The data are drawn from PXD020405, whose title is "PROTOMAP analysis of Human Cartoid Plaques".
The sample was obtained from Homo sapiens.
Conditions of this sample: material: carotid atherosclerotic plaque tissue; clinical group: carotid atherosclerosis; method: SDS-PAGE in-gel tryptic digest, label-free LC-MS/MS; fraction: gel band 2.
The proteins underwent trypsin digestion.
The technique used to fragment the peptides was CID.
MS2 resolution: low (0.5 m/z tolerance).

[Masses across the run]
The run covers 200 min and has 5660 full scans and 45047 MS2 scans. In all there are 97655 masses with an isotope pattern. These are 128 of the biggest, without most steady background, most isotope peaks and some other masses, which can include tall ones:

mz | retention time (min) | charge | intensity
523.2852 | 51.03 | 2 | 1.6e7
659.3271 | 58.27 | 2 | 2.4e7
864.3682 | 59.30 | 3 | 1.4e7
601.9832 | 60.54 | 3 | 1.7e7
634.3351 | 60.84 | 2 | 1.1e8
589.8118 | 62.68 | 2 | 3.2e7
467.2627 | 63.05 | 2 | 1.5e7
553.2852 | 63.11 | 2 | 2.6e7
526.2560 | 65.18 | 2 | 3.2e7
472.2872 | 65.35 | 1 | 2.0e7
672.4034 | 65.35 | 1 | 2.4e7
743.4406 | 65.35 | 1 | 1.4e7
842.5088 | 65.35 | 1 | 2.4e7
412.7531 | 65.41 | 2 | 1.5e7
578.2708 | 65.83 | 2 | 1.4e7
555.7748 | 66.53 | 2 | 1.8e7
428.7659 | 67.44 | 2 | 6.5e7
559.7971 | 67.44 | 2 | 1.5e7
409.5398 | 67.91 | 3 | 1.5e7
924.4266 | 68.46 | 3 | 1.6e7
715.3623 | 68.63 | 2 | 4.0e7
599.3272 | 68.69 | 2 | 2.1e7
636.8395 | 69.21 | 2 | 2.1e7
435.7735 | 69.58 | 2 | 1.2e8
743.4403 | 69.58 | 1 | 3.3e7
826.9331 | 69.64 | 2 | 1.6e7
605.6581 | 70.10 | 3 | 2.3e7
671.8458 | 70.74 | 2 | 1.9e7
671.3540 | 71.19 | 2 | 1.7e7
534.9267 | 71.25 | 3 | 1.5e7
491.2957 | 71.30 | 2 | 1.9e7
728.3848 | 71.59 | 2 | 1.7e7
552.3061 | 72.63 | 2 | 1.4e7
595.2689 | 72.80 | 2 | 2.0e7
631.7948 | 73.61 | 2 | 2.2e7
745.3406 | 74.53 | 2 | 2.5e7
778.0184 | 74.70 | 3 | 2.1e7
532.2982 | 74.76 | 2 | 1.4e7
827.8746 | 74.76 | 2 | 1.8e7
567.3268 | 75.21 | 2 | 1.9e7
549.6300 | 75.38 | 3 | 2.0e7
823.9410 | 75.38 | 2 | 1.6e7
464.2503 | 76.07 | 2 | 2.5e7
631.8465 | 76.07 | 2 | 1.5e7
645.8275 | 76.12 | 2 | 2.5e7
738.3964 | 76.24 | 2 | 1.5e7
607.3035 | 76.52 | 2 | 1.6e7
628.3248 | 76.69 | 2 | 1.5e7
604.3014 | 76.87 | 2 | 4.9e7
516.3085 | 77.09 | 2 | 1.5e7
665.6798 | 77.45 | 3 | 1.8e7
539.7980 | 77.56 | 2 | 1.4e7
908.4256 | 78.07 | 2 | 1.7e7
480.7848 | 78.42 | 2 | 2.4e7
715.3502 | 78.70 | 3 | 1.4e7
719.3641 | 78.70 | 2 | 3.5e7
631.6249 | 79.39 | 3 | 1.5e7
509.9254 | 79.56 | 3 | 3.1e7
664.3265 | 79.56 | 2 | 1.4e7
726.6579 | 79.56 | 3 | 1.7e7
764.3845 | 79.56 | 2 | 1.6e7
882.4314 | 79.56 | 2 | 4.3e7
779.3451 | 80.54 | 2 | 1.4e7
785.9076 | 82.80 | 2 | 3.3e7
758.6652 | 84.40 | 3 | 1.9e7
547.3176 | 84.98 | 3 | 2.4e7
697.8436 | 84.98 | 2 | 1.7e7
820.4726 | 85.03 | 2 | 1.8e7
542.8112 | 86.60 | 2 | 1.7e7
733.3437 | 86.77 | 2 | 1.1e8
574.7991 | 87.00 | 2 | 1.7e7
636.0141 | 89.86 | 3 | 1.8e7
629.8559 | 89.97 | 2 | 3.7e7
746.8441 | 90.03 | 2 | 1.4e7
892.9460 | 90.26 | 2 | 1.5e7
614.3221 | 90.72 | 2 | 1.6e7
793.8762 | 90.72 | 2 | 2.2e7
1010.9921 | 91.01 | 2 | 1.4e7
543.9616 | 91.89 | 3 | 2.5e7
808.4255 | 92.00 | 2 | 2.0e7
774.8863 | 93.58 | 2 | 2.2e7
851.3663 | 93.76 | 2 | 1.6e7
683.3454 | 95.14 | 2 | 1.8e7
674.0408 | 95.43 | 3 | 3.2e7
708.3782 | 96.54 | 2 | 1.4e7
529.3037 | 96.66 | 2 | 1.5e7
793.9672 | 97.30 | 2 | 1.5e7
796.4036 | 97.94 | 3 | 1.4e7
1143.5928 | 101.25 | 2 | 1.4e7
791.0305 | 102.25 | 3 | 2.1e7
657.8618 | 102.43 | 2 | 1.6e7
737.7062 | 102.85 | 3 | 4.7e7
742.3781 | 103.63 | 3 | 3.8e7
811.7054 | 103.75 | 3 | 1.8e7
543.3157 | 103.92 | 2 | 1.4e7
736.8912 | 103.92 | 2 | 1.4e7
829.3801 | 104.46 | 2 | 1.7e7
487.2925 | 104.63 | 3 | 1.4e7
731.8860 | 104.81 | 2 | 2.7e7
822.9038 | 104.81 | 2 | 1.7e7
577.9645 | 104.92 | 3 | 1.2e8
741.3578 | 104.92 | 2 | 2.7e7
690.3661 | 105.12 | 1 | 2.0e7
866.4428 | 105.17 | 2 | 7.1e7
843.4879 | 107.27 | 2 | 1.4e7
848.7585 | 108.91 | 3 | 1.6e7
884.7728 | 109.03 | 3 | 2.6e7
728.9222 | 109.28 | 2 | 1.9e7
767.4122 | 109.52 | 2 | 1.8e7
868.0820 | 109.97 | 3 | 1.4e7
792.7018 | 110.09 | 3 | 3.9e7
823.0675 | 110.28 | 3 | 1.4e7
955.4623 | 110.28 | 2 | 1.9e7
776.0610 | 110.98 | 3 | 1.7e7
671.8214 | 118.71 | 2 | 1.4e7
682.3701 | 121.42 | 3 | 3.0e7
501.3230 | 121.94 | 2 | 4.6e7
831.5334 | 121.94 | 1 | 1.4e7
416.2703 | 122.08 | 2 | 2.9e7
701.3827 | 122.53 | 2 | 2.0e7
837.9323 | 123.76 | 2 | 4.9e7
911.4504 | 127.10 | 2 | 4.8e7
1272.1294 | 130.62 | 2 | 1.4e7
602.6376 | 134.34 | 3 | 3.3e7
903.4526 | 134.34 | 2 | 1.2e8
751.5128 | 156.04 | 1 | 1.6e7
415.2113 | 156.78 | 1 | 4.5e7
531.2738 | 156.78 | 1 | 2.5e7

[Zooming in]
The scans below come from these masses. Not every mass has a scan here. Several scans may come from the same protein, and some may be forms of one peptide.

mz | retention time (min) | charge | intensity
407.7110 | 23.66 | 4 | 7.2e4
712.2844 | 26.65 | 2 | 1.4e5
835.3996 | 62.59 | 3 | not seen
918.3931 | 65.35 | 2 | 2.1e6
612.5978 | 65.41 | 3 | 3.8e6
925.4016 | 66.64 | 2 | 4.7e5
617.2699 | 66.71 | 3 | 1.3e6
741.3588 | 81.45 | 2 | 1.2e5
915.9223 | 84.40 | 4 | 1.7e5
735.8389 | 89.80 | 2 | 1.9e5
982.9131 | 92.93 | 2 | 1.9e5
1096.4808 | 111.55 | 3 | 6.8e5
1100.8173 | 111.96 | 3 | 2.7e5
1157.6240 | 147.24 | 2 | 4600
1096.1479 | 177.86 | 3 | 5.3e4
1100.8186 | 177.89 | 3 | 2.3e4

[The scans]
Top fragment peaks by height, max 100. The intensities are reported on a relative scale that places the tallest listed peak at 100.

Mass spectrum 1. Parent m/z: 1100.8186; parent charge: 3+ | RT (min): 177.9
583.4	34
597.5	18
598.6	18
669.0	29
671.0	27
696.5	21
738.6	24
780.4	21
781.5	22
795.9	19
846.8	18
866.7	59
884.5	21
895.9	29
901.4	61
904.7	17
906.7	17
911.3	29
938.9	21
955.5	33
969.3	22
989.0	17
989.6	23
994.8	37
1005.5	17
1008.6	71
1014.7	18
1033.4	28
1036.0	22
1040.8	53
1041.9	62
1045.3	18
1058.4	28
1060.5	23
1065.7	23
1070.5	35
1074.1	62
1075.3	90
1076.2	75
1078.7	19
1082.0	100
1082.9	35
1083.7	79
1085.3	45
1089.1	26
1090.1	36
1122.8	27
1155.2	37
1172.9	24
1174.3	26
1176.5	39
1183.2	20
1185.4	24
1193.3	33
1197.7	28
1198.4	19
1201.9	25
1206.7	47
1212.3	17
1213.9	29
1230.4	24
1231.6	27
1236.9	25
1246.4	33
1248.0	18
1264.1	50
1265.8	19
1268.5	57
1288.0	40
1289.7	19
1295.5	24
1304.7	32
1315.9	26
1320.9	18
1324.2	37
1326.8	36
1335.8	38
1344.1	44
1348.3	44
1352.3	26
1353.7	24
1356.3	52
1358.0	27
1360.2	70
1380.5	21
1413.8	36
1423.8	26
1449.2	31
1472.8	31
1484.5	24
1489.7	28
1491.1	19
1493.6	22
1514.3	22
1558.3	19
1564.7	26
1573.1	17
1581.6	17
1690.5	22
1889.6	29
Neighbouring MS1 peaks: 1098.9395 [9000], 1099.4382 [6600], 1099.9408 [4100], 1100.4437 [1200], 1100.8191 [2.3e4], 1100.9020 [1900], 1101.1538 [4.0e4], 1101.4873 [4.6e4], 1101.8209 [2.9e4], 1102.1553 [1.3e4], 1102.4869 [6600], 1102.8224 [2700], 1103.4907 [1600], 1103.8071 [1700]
Identified fragments: no assignments
Ranked matches: no peptide assigned

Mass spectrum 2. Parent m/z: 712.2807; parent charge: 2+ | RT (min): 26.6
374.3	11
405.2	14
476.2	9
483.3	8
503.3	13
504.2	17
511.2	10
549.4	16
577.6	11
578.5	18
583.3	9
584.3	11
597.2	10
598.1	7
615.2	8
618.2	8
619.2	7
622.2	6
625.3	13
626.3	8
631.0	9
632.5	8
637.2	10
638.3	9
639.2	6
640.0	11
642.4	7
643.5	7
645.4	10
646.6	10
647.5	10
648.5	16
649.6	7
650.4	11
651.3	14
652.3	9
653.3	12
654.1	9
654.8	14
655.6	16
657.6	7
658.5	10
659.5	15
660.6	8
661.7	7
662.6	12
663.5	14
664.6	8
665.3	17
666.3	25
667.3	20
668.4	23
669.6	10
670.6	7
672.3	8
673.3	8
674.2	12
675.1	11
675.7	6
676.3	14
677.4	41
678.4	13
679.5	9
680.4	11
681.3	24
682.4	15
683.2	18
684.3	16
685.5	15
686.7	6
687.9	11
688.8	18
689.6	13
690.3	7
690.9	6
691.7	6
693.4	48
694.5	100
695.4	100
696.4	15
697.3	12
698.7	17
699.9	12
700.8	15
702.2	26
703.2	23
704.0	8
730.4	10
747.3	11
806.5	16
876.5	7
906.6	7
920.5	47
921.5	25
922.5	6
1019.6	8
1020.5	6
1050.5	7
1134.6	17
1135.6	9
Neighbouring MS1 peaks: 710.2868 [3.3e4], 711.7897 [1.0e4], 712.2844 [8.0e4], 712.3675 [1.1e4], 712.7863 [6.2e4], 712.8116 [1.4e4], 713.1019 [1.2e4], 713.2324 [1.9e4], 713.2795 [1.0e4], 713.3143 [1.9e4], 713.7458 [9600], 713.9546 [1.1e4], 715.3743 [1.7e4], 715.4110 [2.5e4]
Identified fragments: 374.3 y3, 405.2 b3, 476.2 a4, 503.3 y4, 504.2 b4, 618.2 b5, 632.5 y10^2, 677.4 y5, 678.4 y5 isotope, 730.4 b6-17, 747.3 b6, 806.5 y6, 920.5 y7, 921.5 y7 isotope, 1019.6 y8, 1020.5 y8 isotope, 1050.5 b8, 1134.6 y9, 1135.6 y9 isotope
Ranked matches: {"C[Carbamidomethyl]EDVNEC[Propionamide]EAQR": "90%"}

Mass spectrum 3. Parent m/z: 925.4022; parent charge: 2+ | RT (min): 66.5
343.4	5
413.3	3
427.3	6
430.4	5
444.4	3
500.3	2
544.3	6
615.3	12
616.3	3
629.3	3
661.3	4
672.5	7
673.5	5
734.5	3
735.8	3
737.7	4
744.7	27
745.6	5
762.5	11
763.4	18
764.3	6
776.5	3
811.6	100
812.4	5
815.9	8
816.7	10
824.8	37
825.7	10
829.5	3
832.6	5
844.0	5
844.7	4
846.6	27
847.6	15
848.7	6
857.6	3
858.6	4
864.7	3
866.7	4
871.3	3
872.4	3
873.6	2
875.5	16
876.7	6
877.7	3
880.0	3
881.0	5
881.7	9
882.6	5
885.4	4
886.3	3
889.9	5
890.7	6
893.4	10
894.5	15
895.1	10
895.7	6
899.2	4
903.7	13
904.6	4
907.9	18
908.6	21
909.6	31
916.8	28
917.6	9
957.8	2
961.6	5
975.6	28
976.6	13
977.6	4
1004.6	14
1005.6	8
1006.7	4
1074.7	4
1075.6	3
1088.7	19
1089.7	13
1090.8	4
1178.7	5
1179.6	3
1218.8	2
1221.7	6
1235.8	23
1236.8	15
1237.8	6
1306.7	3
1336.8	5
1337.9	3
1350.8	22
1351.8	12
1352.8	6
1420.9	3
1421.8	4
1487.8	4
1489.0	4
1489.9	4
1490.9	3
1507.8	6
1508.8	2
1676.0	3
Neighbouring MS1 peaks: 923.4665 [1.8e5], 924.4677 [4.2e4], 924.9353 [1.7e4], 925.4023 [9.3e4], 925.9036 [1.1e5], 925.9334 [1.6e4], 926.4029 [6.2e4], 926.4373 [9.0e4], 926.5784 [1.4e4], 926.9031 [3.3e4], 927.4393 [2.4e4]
Identified fragments: 343.4 y3, 413.3 y4-17, 430.4 y4, 500.3 b4, 544.3 y5, 615.3 b5, 616.3 b5 isotope, 672.5 y6, 734.5 a6, 744.7 y12^2, 762.5 b6, 824.8 y13^2, 829.5 y7-17, 846.6 y7, 847.6 y7 isotope, 875.5 b7, 876.7 b7 isotope, 916.8 prec-18^2, 975.6 y8, 976.6 y8 isotope, 1004.6 b8, 1005.6 b8 isotope, 1088.7 y9, 1089.7 y9 isotope, 1178.7 b9, 1179.6 b9 isotope, 1235.8 y10, 1236.8 y10 isotope, 1306.7 b10, 1350.8 y11, 1351.8 y11 isotope, 1487.8 y12, 1489.0 y12 isotope, 1507.8 b12, 1508.8 b12 isotope
Ranked matches: {"TTC[Carbamidomethyl]HDFLEC[Propionamide]QNSPAR": "90%"}

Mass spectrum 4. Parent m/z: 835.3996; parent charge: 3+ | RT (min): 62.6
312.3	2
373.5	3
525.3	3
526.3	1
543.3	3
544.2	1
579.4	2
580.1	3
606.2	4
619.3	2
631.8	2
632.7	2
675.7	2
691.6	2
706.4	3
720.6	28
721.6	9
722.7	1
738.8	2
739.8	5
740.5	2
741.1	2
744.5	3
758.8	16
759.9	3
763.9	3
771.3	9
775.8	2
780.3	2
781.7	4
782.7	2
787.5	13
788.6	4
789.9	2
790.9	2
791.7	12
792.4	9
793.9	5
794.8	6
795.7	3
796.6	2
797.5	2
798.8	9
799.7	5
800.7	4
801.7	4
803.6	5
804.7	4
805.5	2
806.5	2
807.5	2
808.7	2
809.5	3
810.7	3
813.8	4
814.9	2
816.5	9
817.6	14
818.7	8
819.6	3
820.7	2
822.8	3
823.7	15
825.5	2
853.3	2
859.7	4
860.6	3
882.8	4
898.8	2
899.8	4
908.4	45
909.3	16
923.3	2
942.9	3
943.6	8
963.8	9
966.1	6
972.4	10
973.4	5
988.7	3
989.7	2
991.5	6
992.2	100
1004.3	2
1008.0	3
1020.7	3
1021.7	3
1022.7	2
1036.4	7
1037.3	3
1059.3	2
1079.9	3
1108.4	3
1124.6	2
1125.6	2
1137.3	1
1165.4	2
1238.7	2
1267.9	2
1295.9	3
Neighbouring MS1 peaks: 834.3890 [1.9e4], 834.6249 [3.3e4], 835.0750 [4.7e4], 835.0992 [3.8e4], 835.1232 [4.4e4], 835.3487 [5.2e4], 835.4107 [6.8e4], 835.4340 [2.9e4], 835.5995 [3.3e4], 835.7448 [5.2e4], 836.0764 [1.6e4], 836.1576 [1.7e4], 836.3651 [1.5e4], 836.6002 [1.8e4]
Identified fragments: 720.6 y22^3, 758.8 y15^2 or y24^3, 787.5 y25^3, 816.5 y16^2 or y26^3, 908.4 y18^2, 963.8 y19-18^2, 972.4 y19^2, 992.2 b23-18^2, 1008.0 y20^2
Ranked matches: {"GSSGGSGAKPSDAASEAARPATSTLN[Deamidated]R": "85%"}

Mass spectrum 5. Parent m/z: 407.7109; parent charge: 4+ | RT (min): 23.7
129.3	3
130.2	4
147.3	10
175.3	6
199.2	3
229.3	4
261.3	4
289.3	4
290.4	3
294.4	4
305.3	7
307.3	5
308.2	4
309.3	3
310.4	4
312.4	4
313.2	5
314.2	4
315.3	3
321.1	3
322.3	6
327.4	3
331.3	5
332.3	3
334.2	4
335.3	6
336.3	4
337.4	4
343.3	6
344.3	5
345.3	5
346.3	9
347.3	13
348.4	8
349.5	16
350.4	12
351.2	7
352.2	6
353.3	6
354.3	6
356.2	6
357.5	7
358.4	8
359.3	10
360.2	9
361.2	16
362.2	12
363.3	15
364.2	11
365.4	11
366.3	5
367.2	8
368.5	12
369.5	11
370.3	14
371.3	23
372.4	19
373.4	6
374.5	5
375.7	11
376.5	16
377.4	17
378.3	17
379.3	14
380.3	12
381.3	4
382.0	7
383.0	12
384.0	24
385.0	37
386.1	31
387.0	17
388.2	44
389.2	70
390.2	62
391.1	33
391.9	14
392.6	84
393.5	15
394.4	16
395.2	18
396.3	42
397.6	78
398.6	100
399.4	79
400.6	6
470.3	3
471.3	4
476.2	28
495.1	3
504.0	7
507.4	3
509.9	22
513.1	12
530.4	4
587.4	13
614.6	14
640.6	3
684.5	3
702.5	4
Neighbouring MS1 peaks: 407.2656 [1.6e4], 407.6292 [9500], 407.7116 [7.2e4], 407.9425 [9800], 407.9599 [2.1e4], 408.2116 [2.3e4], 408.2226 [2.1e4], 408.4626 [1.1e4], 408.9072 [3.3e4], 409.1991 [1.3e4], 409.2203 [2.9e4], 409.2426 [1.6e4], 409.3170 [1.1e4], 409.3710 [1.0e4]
Identified fragments: 147.3 y1, 359.3 y3, 587.4 y5
Ranked matches: {"[Gln->pyro-Glu]-QAQSPSGVSSEVEVLK": "45%"}

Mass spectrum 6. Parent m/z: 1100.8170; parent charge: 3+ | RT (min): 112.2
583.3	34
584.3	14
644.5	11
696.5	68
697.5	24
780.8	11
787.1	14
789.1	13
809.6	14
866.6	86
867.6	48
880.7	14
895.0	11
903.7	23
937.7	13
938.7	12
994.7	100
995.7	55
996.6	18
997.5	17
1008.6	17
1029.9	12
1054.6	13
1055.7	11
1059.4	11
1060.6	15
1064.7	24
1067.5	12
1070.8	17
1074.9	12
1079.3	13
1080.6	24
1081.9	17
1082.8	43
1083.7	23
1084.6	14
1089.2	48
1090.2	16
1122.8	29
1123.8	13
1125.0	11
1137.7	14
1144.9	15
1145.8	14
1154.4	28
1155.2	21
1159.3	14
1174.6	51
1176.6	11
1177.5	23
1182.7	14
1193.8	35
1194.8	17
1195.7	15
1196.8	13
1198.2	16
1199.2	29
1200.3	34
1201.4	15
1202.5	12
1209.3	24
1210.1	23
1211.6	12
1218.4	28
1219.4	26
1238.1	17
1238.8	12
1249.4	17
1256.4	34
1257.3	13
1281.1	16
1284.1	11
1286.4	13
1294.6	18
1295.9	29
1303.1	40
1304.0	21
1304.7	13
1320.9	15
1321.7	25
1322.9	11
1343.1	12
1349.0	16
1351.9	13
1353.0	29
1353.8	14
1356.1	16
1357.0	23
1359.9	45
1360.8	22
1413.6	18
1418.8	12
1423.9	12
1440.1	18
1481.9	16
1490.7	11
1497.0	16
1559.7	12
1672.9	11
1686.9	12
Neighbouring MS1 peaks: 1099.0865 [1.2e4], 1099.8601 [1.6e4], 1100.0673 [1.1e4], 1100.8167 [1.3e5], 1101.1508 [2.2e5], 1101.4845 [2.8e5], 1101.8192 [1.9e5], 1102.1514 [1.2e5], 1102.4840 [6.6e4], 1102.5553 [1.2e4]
Identified fragments: 583.3 y4, 584.3 y4 isotope, 644.5 b6-17, 696.5 y5, 697.5 y5 isotope, 789.1 b14^2, 809.6 y6, 866.6 y7, 867.6 y7 isotope, 937.7 y8, 994.7 y9, 995.7 y9 isotope, 1054.6 b18^2, 1122.8 y10, 1123.8 y10 isotope, 1154.4 b20^2, 1182.7 b11-18 or b21^2, 1193.8 y11, 1194.8 y11 isotope, 1218.4 b22^2, 1256.4 y22^2, 1303.1 b24^2, 1320.9 y23^2, 1359.9 b25^2
Ranked matches: {"QGYQLAEDGHTC[Carbamidomethyl]TDIDEC[Propionamide]AQGAGILC[Carbamidomethyl]TFR": "65%"}

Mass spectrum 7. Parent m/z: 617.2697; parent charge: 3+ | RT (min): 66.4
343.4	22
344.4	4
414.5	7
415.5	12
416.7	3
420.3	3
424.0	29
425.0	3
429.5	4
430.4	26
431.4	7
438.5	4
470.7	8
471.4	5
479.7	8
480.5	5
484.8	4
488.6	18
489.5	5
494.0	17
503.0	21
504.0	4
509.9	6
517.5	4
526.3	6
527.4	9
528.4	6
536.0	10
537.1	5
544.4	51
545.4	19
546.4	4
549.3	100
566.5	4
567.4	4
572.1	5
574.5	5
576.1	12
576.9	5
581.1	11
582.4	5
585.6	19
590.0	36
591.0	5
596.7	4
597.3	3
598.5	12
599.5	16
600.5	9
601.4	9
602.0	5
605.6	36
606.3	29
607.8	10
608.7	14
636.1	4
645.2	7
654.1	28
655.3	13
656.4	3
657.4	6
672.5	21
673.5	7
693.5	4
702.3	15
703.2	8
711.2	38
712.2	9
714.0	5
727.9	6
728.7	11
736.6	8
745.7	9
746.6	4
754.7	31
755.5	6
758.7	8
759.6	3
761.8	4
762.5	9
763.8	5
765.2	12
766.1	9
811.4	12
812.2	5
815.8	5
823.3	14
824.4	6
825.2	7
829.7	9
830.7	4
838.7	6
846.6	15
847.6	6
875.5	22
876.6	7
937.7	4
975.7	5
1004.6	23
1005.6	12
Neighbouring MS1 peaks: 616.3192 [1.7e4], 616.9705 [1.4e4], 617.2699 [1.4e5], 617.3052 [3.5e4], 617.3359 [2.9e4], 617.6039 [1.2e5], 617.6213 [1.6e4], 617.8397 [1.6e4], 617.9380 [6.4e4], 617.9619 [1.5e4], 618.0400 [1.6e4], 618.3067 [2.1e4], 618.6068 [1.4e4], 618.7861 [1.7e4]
Same neutral mass as scan 3, at another charge and at about the same time. Shared peaks include scan 3's b7, b8, y3, y4, y5, y6, y7 and y8.
Identified fragments: 343.4 y3, 424.0 y7^2, 430.4 y4, 431.4 y4 isotope, 488.6 y8^2, 494.0 b8-18^2, 503.0 b8^2, 527.4 y5-17, 544.4 y5, 545.4 y5 isotope, 581.1 b9-18^2, 590.0 b9^2, 654.1 b10^2, 672.5 y6, 673.5 y6 isotope, 711.2 b11^2, 754.7 b12^2, 762.5 b6, 846.6 y7, 847.6 y7 isotope, 875.5 b7, 876.6 b7 isotope, 975.7 y8, 1004.6 b8, 1005.6 b8 isotope
Ranked matches: {"TTC[Carbamidomethyl]HDFLEC[Propionamide]QNSPAR": "90%"}

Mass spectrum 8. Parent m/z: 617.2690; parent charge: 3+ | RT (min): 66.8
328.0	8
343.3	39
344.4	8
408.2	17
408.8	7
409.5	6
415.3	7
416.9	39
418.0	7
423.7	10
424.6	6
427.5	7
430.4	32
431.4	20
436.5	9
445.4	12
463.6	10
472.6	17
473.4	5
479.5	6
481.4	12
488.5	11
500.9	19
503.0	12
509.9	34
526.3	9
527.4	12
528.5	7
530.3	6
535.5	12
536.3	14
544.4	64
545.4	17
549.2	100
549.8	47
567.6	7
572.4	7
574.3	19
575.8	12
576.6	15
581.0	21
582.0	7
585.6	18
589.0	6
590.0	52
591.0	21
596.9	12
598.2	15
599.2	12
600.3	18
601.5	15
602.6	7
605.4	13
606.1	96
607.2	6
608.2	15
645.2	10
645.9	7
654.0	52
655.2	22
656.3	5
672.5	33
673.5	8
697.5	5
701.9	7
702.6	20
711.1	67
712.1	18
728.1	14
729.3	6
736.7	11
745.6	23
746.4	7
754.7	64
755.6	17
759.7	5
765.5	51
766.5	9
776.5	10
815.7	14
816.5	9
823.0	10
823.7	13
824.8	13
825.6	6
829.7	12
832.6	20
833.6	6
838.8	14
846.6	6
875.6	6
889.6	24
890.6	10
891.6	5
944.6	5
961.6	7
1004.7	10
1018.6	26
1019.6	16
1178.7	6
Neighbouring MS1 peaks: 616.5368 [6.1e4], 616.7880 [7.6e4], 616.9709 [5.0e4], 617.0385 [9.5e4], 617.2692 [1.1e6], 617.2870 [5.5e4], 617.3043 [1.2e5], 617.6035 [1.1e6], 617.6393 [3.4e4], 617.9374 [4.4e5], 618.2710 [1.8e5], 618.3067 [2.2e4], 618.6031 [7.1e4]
Identified fragments: no assignments
Ranked matches: unidentified

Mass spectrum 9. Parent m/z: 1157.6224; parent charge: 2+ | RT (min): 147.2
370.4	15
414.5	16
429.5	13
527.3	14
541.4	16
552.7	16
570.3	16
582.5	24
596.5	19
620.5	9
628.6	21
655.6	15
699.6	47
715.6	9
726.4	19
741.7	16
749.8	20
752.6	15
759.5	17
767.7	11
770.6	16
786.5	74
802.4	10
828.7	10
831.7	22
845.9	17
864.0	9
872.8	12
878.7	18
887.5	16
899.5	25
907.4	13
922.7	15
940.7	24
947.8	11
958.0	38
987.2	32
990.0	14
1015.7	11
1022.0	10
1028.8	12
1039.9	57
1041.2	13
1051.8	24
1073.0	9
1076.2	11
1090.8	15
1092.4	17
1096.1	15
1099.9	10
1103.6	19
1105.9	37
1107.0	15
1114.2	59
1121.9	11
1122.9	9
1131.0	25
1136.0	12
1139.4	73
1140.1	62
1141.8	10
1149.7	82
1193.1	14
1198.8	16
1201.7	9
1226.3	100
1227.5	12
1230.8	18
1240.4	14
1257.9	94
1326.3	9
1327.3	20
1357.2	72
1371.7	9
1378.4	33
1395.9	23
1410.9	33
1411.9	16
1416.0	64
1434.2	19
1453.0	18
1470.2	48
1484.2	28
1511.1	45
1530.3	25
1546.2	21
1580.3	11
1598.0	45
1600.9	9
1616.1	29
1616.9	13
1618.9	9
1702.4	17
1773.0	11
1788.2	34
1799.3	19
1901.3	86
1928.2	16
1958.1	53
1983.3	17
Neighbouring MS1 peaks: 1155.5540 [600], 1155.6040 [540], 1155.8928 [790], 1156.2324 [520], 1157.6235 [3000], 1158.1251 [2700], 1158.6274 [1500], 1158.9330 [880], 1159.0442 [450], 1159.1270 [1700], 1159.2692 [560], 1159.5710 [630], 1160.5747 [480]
Identified fragments: 414.5 y4, 699.6 y7, 786.5 y8, 845.9 b8, 940.7 b9-18, 1028.8 y10, 1039.9 b10-18, 1257.9 y12, 1357.2 y13, 1416.0 b13, 1470.2 y14, 1511.1 b14-18, 1616.1 b15, 1788.2 b17, 1799.3 y17, 1901.3 b18, 1928.2 y18, 1958.1 b19
Ranked matches: {"TTIAETEVLVTQEISGDLGPLK": "99%"}

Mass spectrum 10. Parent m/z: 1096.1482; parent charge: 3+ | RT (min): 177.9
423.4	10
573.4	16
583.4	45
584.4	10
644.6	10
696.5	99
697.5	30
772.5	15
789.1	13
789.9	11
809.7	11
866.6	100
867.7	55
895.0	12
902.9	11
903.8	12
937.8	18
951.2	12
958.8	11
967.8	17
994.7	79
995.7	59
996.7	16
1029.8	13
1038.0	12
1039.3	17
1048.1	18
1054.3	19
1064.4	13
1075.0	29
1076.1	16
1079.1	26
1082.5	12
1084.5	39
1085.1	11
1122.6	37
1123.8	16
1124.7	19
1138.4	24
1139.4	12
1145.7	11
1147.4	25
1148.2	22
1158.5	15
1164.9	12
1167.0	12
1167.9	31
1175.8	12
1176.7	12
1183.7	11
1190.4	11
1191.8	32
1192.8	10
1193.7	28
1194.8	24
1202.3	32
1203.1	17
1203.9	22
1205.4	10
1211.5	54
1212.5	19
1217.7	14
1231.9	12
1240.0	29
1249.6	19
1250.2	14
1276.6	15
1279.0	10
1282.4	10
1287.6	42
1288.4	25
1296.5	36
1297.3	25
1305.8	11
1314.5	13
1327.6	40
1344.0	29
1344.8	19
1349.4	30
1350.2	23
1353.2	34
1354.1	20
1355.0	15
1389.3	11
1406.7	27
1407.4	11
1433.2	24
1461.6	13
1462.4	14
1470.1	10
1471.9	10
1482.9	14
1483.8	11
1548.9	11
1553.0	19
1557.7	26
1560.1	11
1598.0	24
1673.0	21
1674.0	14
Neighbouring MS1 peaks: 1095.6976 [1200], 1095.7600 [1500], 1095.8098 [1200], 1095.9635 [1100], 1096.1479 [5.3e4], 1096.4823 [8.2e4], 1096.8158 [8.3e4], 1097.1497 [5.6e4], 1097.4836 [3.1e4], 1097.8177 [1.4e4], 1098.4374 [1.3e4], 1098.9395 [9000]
Identified fragments: 423.4 y3, 573.4 b5-17, 583.4 y4, 584.4 y4 isotope, 696.5 y5, 697.5 y5 isotope, 772.5 b7-18, 866.6 y7, 867.7 y7 isotope, 937.8 y8 or y25^3, 967.8 b17^2, 994.7 y9, 995.7 y9 isotope, 1122.6 y10, 1123.8 y10 isotope, 1147.4 b20^2, 1175.8 b21^2 or y11-18, 1191.8 y21^2, 1193.7 y11, 1194.8 y11 isotope, 1202.3 b22-18^2, 1296.5 b24^2, 1349.4 y24^2, 1461.6 b13, 1470.1 y26^2, 1482.9 y13, 1483.8 y13 isotope, 1598.0 y14
Ranked matches: {"QGYQLAEDGHTC[Carbamidomethyl]TDIDEC[Carbamidomethyl]AQGAGILC[Carbamidomethyl]TFR": "99%"}

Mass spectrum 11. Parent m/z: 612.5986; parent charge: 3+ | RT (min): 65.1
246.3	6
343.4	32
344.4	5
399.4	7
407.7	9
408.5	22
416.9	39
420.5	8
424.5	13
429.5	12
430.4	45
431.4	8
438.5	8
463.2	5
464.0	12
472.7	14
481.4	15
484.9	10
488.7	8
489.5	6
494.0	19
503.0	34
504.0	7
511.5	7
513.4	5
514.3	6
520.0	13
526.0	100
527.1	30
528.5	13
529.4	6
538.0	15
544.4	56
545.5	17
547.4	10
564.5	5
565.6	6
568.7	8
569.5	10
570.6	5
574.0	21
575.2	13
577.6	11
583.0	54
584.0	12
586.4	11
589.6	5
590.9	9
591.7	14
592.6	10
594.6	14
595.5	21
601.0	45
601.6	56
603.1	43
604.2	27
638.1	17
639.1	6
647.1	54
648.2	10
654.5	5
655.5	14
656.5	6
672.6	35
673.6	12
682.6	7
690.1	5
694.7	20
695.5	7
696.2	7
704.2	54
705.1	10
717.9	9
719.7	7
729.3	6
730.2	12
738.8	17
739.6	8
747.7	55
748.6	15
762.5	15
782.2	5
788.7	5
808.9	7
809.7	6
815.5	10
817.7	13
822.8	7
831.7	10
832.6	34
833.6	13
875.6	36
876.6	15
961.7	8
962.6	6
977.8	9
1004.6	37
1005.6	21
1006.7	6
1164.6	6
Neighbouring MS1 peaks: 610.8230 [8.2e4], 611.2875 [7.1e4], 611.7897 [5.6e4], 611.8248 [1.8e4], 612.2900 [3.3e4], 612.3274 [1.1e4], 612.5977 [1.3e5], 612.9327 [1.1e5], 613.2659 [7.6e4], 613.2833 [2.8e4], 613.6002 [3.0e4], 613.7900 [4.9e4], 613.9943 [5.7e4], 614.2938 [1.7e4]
Relative to scan 7, this peptide measures about 14.01 Da lighter. The peaks in common include that scan's b6, b7, b8, b8^2, y3, y4, y5 and y6. Shifted by that mass, divided by the ion's charge: scan 7's b9^2 to 583.0, b10^2 to 647.1, b11^2 to 704.2, b12^2 to 747.7, y7 to 832.6.
Identified fragments: 246.3 y2, 343.4 y3, 416.9 y7^2, 429.5 b7-18^2, 430.4 y4, 431.4 y4 isotope, 438.5 b7^2, 481.4 y8^2, 494.0 b8-18^2, 503.0 b8^2, 538.0 y9^2, 544.4 y5, 545.5 y5 isotope, 574.0 b9-18^2, 583.0 b9^2, 638.1 b10-18^2, 647.1 b10^2, 654.5 y6-18, 655.5 y6-17, 656.5 y6-17 isotope, 672.6 y6, 673.6 y6 isotope, 704.2 b11^2, 747.7 b12^2, 762.5 b6, 815.5 y7-17, 817.7 y13^2, 831.7 b14^2, 832.6 y7, 833.6 y7 isotope, 875.6 b7, 876.6 b7 isotope, 961.7 y8, 962.6 y8 isotope, 1004.6 b8, 1005.6 b8 isotope, 1164.6 b9
Ranked matches: {"TTC[Carbamidomethyl]HDFLEC[Carbamidomethyl]QNSPAR": "99%"}

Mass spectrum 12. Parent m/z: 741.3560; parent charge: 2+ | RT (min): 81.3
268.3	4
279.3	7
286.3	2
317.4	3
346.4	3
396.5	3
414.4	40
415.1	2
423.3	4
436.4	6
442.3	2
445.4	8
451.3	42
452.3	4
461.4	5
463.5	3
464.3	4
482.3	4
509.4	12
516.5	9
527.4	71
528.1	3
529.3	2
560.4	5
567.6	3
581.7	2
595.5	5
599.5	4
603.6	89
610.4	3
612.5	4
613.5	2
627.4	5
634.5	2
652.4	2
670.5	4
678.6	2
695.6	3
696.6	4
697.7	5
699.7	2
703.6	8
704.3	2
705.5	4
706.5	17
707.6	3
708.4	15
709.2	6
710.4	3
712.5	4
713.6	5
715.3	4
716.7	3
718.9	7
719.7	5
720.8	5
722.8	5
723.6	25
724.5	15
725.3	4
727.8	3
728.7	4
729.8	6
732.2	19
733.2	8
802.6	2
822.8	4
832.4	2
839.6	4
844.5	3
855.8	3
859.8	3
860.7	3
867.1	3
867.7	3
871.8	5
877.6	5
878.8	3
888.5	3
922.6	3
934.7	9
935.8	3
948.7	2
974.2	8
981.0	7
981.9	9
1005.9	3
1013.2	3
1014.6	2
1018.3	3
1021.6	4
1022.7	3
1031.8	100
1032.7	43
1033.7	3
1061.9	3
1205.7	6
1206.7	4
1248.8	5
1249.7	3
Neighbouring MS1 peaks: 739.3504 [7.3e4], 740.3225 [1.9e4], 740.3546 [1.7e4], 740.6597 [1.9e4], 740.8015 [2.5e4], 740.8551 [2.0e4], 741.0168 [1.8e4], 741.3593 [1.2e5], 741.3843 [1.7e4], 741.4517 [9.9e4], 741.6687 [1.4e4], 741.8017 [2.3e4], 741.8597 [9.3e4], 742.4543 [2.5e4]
Identified fragments: 423.3 a3, 451.3 b3, 452.3 b3 isotope, 461.4 y4, 516.5 y9^2, 560.4 y5, 603.6 y10^2, 627.4 b5-18, 706.5 y6-17, 707.6 y6-17 isotope, 723.6 y6, 724.5 y6 isotope, 732.2 prec-18^2, 934.7 y8, 935.8 y8 isotope, 1021.6 b8, 1022.7 b8 isotope, 1031.8 y9, 1032.7 y9 isotope, 1205.7 y10, 1206.7 y10 isotope, 1248.8 b10, 1249.7 b10 isotope
Ranked matches: {"FEC[Propionamide]PPNYVQVSK": "90%"}

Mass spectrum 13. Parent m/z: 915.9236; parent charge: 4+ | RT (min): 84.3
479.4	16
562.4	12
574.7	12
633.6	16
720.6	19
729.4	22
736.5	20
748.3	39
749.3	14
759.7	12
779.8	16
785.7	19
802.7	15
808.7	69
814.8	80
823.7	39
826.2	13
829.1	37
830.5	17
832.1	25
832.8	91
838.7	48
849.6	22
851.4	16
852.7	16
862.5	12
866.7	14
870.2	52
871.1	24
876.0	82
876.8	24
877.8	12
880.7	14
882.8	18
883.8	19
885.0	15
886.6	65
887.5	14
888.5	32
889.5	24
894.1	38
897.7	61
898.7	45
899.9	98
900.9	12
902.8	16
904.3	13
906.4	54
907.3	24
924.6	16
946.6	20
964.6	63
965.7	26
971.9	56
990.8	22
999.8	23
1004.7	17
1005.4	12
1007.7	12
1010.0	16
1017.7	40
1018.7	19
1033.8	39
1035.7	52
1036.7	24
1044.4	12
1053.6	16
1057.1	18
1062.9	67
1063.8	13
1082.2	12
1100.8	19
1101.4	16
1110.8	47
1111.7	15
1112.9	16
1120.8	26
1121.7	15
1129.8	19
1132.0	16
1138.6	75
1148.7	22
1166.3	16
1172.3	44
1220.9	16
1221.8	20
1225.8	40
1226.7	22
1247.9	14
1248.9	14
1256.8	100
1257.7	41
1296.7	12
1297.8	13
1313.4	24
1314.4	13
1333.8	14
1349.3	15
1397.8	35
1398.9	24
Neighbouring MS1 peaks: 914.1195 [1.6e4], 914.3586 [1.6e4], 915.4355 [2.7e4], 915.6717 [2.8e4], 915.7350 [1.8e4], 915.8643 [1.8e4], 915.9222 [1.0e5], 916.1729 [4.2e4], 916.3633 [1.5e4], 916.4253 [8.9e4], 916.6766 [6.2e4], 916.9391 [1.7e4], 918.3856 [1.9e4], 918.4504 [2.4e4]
Identified fragments: 562.4 y6, 633.6 y7, 748.3 y8, 749.3 y8 isotope, 814.8 b22^3, 829.1 b15^2, 832.1 y17^2, 849.6 y9, 876.0 b24^3, 886.6 b16^2, 899.9 b25^3, 946.6 y10-18, 964.6 y10, 965.7 y10 isotope, 971.9 b27^3, 999.8 b18^2, 1033.8 b29^3, 1035.7 y11, 1036.7 y11 isotope, 1062.9 b30^3, 1120.8 b20^2, 1148.7 y12, 1172.3 b34^3, 1256.8 b23^2, 1313.4 b24^2
Ranked matches: {"SLVEPKEDEKGDDVDDPENQNSALADTDASGGLTK via the M+1 peak": "50%", "SLVEPKEDEKGDDVDDPEN[Deamidated]QNSALADTDASGGLTK": "20%", "SLVEPKEDEKGDDVDDPENQN[Deamidated]SALADTDASGGLTK": "5%"}

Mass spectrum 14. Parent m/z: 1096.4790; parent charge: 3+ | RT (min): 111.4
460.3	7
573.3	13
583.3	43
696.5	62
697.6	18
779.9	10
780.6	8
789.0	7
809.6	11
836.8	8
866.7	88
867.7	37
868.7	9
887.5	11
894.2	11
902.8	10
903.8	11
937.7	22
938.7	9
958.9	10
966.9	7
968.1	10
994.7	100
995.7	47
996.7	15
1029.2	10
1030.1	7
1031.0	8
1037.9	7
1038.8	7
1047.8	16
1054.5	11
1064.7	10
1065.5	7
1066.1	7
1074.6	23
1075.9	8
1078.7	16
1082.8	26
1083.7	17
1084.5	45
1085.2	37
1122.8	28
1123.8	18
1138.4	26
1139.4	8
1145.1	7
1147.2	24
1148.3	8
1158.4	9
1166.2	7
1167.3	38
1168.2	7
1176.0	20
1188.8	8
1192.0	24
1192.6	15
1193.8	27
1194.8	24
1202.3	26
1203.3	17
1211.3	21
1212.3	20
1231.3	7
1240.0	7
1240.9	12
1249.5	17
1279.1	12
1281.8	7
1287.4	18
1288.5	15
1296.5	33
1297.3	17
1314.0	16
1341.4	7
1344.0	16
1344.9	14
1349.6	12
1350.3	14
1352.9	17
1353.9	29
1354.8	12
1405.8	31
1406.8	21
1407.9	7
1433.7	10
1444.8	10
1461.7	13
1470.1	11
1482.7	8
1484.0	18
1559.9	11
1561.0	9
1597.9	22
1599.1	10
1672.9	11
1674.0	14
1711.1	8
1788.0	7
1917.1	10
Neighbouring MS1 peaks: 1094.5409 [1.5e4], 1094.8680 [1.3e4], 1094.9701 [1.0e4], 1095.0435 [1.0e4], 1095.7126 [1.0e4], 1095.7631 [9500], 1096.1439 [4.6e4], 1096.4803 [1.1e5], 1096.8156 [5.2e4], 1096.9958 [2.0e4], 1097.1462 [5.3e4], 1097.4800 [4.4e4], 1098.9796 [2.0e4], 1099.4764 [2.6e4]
Relative to scan 10, this peptide measures about 0.99 Da heavier. The peaks in common include scan 10's b24^2, y4, y5, y7 and y9.
Identified fragments: 460.3 b4-17, 583.3 y4, 696.5 y5, 697.6 y5 isotope, 779.9 b14-18^2, 789.0 b14^2, 809.6 y6, 866.7 y7, 867.7 y7 isotope, 894.2 b16-18^2 or y24-18^3, 937.7 y8, 938.7 y8 isotope, 994.7 y9, 995.7 y9 isotope, 1047.8 b18^2, 1123.8 y10, 1167.3 b21-18^2, 1194.8 y11, 1231.3 b23-18^2, 1296.5 b24^2, 1354.8 y12, 1484.0 b27^2, 1788.0 b16-17
Ranked matches: {"QGYQLAEDGHTC[Carbamidomethyl]TDIDEC[Carbamidomethyl]AQ[Deamidated]GAGILC[Carbamidomethyl]TFR": "65%"}

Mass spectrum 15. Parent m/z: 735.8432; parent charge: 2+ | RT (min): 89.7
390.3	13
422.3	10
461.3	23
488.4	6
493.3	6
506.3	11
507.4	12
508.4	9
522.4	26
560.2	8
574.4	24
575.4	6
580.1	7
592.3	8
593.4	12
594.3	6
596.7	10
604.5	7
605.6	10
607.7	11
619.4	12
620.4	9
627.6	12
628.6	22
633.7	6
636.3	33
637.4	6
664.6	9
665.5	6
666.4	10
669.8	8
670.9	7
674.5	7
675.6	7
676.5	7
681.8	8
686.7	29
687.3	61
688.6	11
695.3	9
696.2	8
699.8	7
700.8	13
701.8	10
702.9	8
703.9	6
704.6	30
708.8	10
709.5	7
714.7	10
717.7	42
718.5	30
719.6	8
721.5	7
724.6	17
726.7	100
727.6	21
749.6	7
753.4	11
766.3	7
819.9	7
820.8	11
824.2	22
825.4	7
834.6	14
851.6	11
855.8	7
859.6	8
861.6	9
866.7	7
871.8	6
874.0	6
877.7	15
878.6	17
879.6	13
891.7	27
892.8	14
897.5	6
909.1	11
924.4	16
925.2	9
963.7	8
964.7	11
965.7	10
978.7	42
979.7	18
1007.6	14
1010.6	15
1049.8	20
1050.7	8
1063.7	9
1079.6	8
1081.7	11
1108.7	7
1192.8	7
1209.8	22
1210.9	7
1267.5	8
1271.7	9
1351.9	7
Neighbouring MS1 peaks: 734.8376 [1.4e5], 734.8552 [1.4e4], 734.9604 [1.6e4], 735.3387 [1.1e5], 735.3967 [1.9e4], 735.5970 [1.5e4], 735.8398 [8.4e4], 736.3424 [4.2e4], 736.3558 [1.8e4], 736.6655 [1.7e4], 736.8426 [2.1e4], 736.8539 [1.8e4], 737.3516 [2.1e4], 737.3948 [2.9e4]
Identified fragments: 390.3 y4, 422.3 b3, 461.3 y5, 493.3 b4, 574.4 y6, 575.4 y6 isotope, 605.6 y12^2, 619.4 b6-18, 637.4 b6, 726.7 prec-18^2, 834.6 y8, 891.7 y9, 892.8 y9 isotope, 897.5 b8, 978.7 y10, 979.7 y10 isotope, 1010.6 b9, 1049.8 y11, 1050.7 y11 isotope, 1063.7 b10-18, 1081.7 b10, 1192.8 y12-17, 1209.8 y12, 1210.9 y12 isotope
Ranked matches: {"C[Propionamide]SC[Carbamidomethyl]ASGFLLAADGK": "75%"}

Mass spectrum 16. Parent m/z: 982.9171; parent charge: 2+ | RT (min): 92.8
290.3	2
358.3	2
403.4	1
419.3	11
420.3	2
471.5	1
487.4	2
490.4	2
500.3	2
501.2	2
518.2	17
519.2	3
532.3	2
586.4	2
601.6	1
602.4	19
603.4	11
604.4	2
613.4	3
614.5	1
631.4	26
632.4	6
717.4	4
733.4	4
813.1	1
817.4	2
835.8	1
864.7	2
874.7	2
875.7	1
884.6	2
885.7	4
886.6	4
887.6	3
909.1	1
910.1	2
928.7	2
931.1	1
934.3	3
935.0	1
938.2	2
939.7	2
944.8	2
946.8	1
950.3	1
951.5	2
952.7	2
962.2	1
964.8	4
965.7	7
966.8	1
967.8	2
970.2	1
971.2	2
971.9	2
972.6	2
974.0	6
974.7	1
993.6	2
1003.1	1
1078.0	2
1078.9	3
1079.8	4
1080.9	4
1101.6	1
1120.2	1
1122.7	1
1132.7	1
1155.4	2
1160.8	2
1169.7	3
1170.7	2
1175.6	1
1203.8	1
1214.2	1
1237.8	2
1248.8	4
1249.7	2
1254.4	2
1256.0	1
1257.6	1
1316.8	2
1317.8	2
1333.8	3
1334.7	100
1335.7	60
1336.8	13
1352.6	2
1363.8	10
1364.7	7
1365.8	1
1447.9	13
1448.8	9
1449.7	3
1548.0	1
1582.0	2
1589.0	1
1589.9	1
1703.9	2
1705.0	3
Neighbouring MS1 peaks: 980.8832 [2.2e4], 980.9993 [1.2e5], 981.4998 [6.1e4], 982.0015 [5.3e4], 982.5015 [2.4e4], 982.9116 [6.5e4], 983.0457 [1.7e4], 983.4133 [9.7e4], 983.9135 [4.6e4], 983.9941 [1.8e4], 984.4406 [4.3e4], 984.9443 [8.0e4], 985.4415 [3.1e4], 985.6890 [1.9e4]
Identified fragments: no assignments
Ranked matches: unassigned

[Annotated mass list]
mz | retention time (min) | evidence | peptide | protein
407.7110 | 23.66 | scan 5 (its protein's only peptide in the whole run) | [Gln->pyro-Glu]-QAQSPSGVSSEVEVLK (only a guess) | PPFIA4 (or a close relative), if the peptide is right (rests on one peptide)
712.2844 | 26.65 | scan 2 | C[Carbamidomethyl]EDVNEC[Propionamide]EAQR | FBLN2
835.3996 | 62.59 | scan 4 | GSSGGSGAKPSDAASEAARPATSTLN[Deamidated]R | EIF4G1
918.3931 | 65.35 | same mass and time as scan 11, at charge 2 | TTC[Carbamidomethyl]HDFLEC[Carbamidomethyl]QNSPAR | FBLN2
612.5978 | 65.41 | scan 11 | TTC[Carbamidomethyl]HDFLEC[Carbamidomethyl]QNSPAR | FBLN2
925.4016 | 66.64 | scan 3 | TTC[Carbamidomethyl]HDFLEC[Propionamide]QNSPAR | FBLN2
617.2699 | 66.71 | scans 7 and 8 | TTC[Carbamidomethyl]HDFLEC[Propionamide]QNSPAR | FBLN2
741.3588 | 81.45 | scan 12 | FEC[Propionamide]PPNYVQVSK | FBLN2
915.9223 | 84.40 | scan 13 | SLVEPKEDEKGDDVDDPENQNSALADTDASGGLTK via the M+1 peak (uncertain) | AKAP12, if the peptide is right
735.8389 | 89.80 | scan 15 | C[Propionamide]SC[Carbamidomethyl]ASGFLLAADGK (uncertain) | FBLN2, if the peptide is right
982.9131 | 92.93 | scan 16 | unknown | -
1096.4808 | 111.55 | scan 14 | QGYQLAEDGHTC[Carbamidomethyl]TDIDEC[Carbamidomethyl]AQ[Deamidated]GAGILC[Carbamidomethyl]TFR (uncertain) | FBLN2, if the peptide is right
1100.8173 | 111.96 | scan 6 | QGYQLAEDGHTC[Carbamidomethyl]TDIDEC[Propionamide]AQGAGILC[Carbamidomethyl]TFR (uncertain) | FBLN2, if the peptide is right
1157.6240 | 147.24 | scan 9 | TTIAETEVLVTQEISGDLGPLK | EHBP1L1
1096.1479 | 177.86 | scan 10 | QGYQLAEDGHTC[Carbamidomethyl]TDIDEC[Carbamidomethyl]AQGAGILC[Carbamidomethyl]TFR | FBLN2
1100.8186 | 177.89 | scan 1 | unknown | -

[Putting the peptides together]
- Scans 2, 3, 7, 10, 11 and 12: 4 peptides of Fibulin-2 (FBLN2, P98095). These scans cover residues 941-951, 969-997, 1054-1065 and 1071-1085 of its 1184 residues. Scans 6, 14 and 15 may belong here too.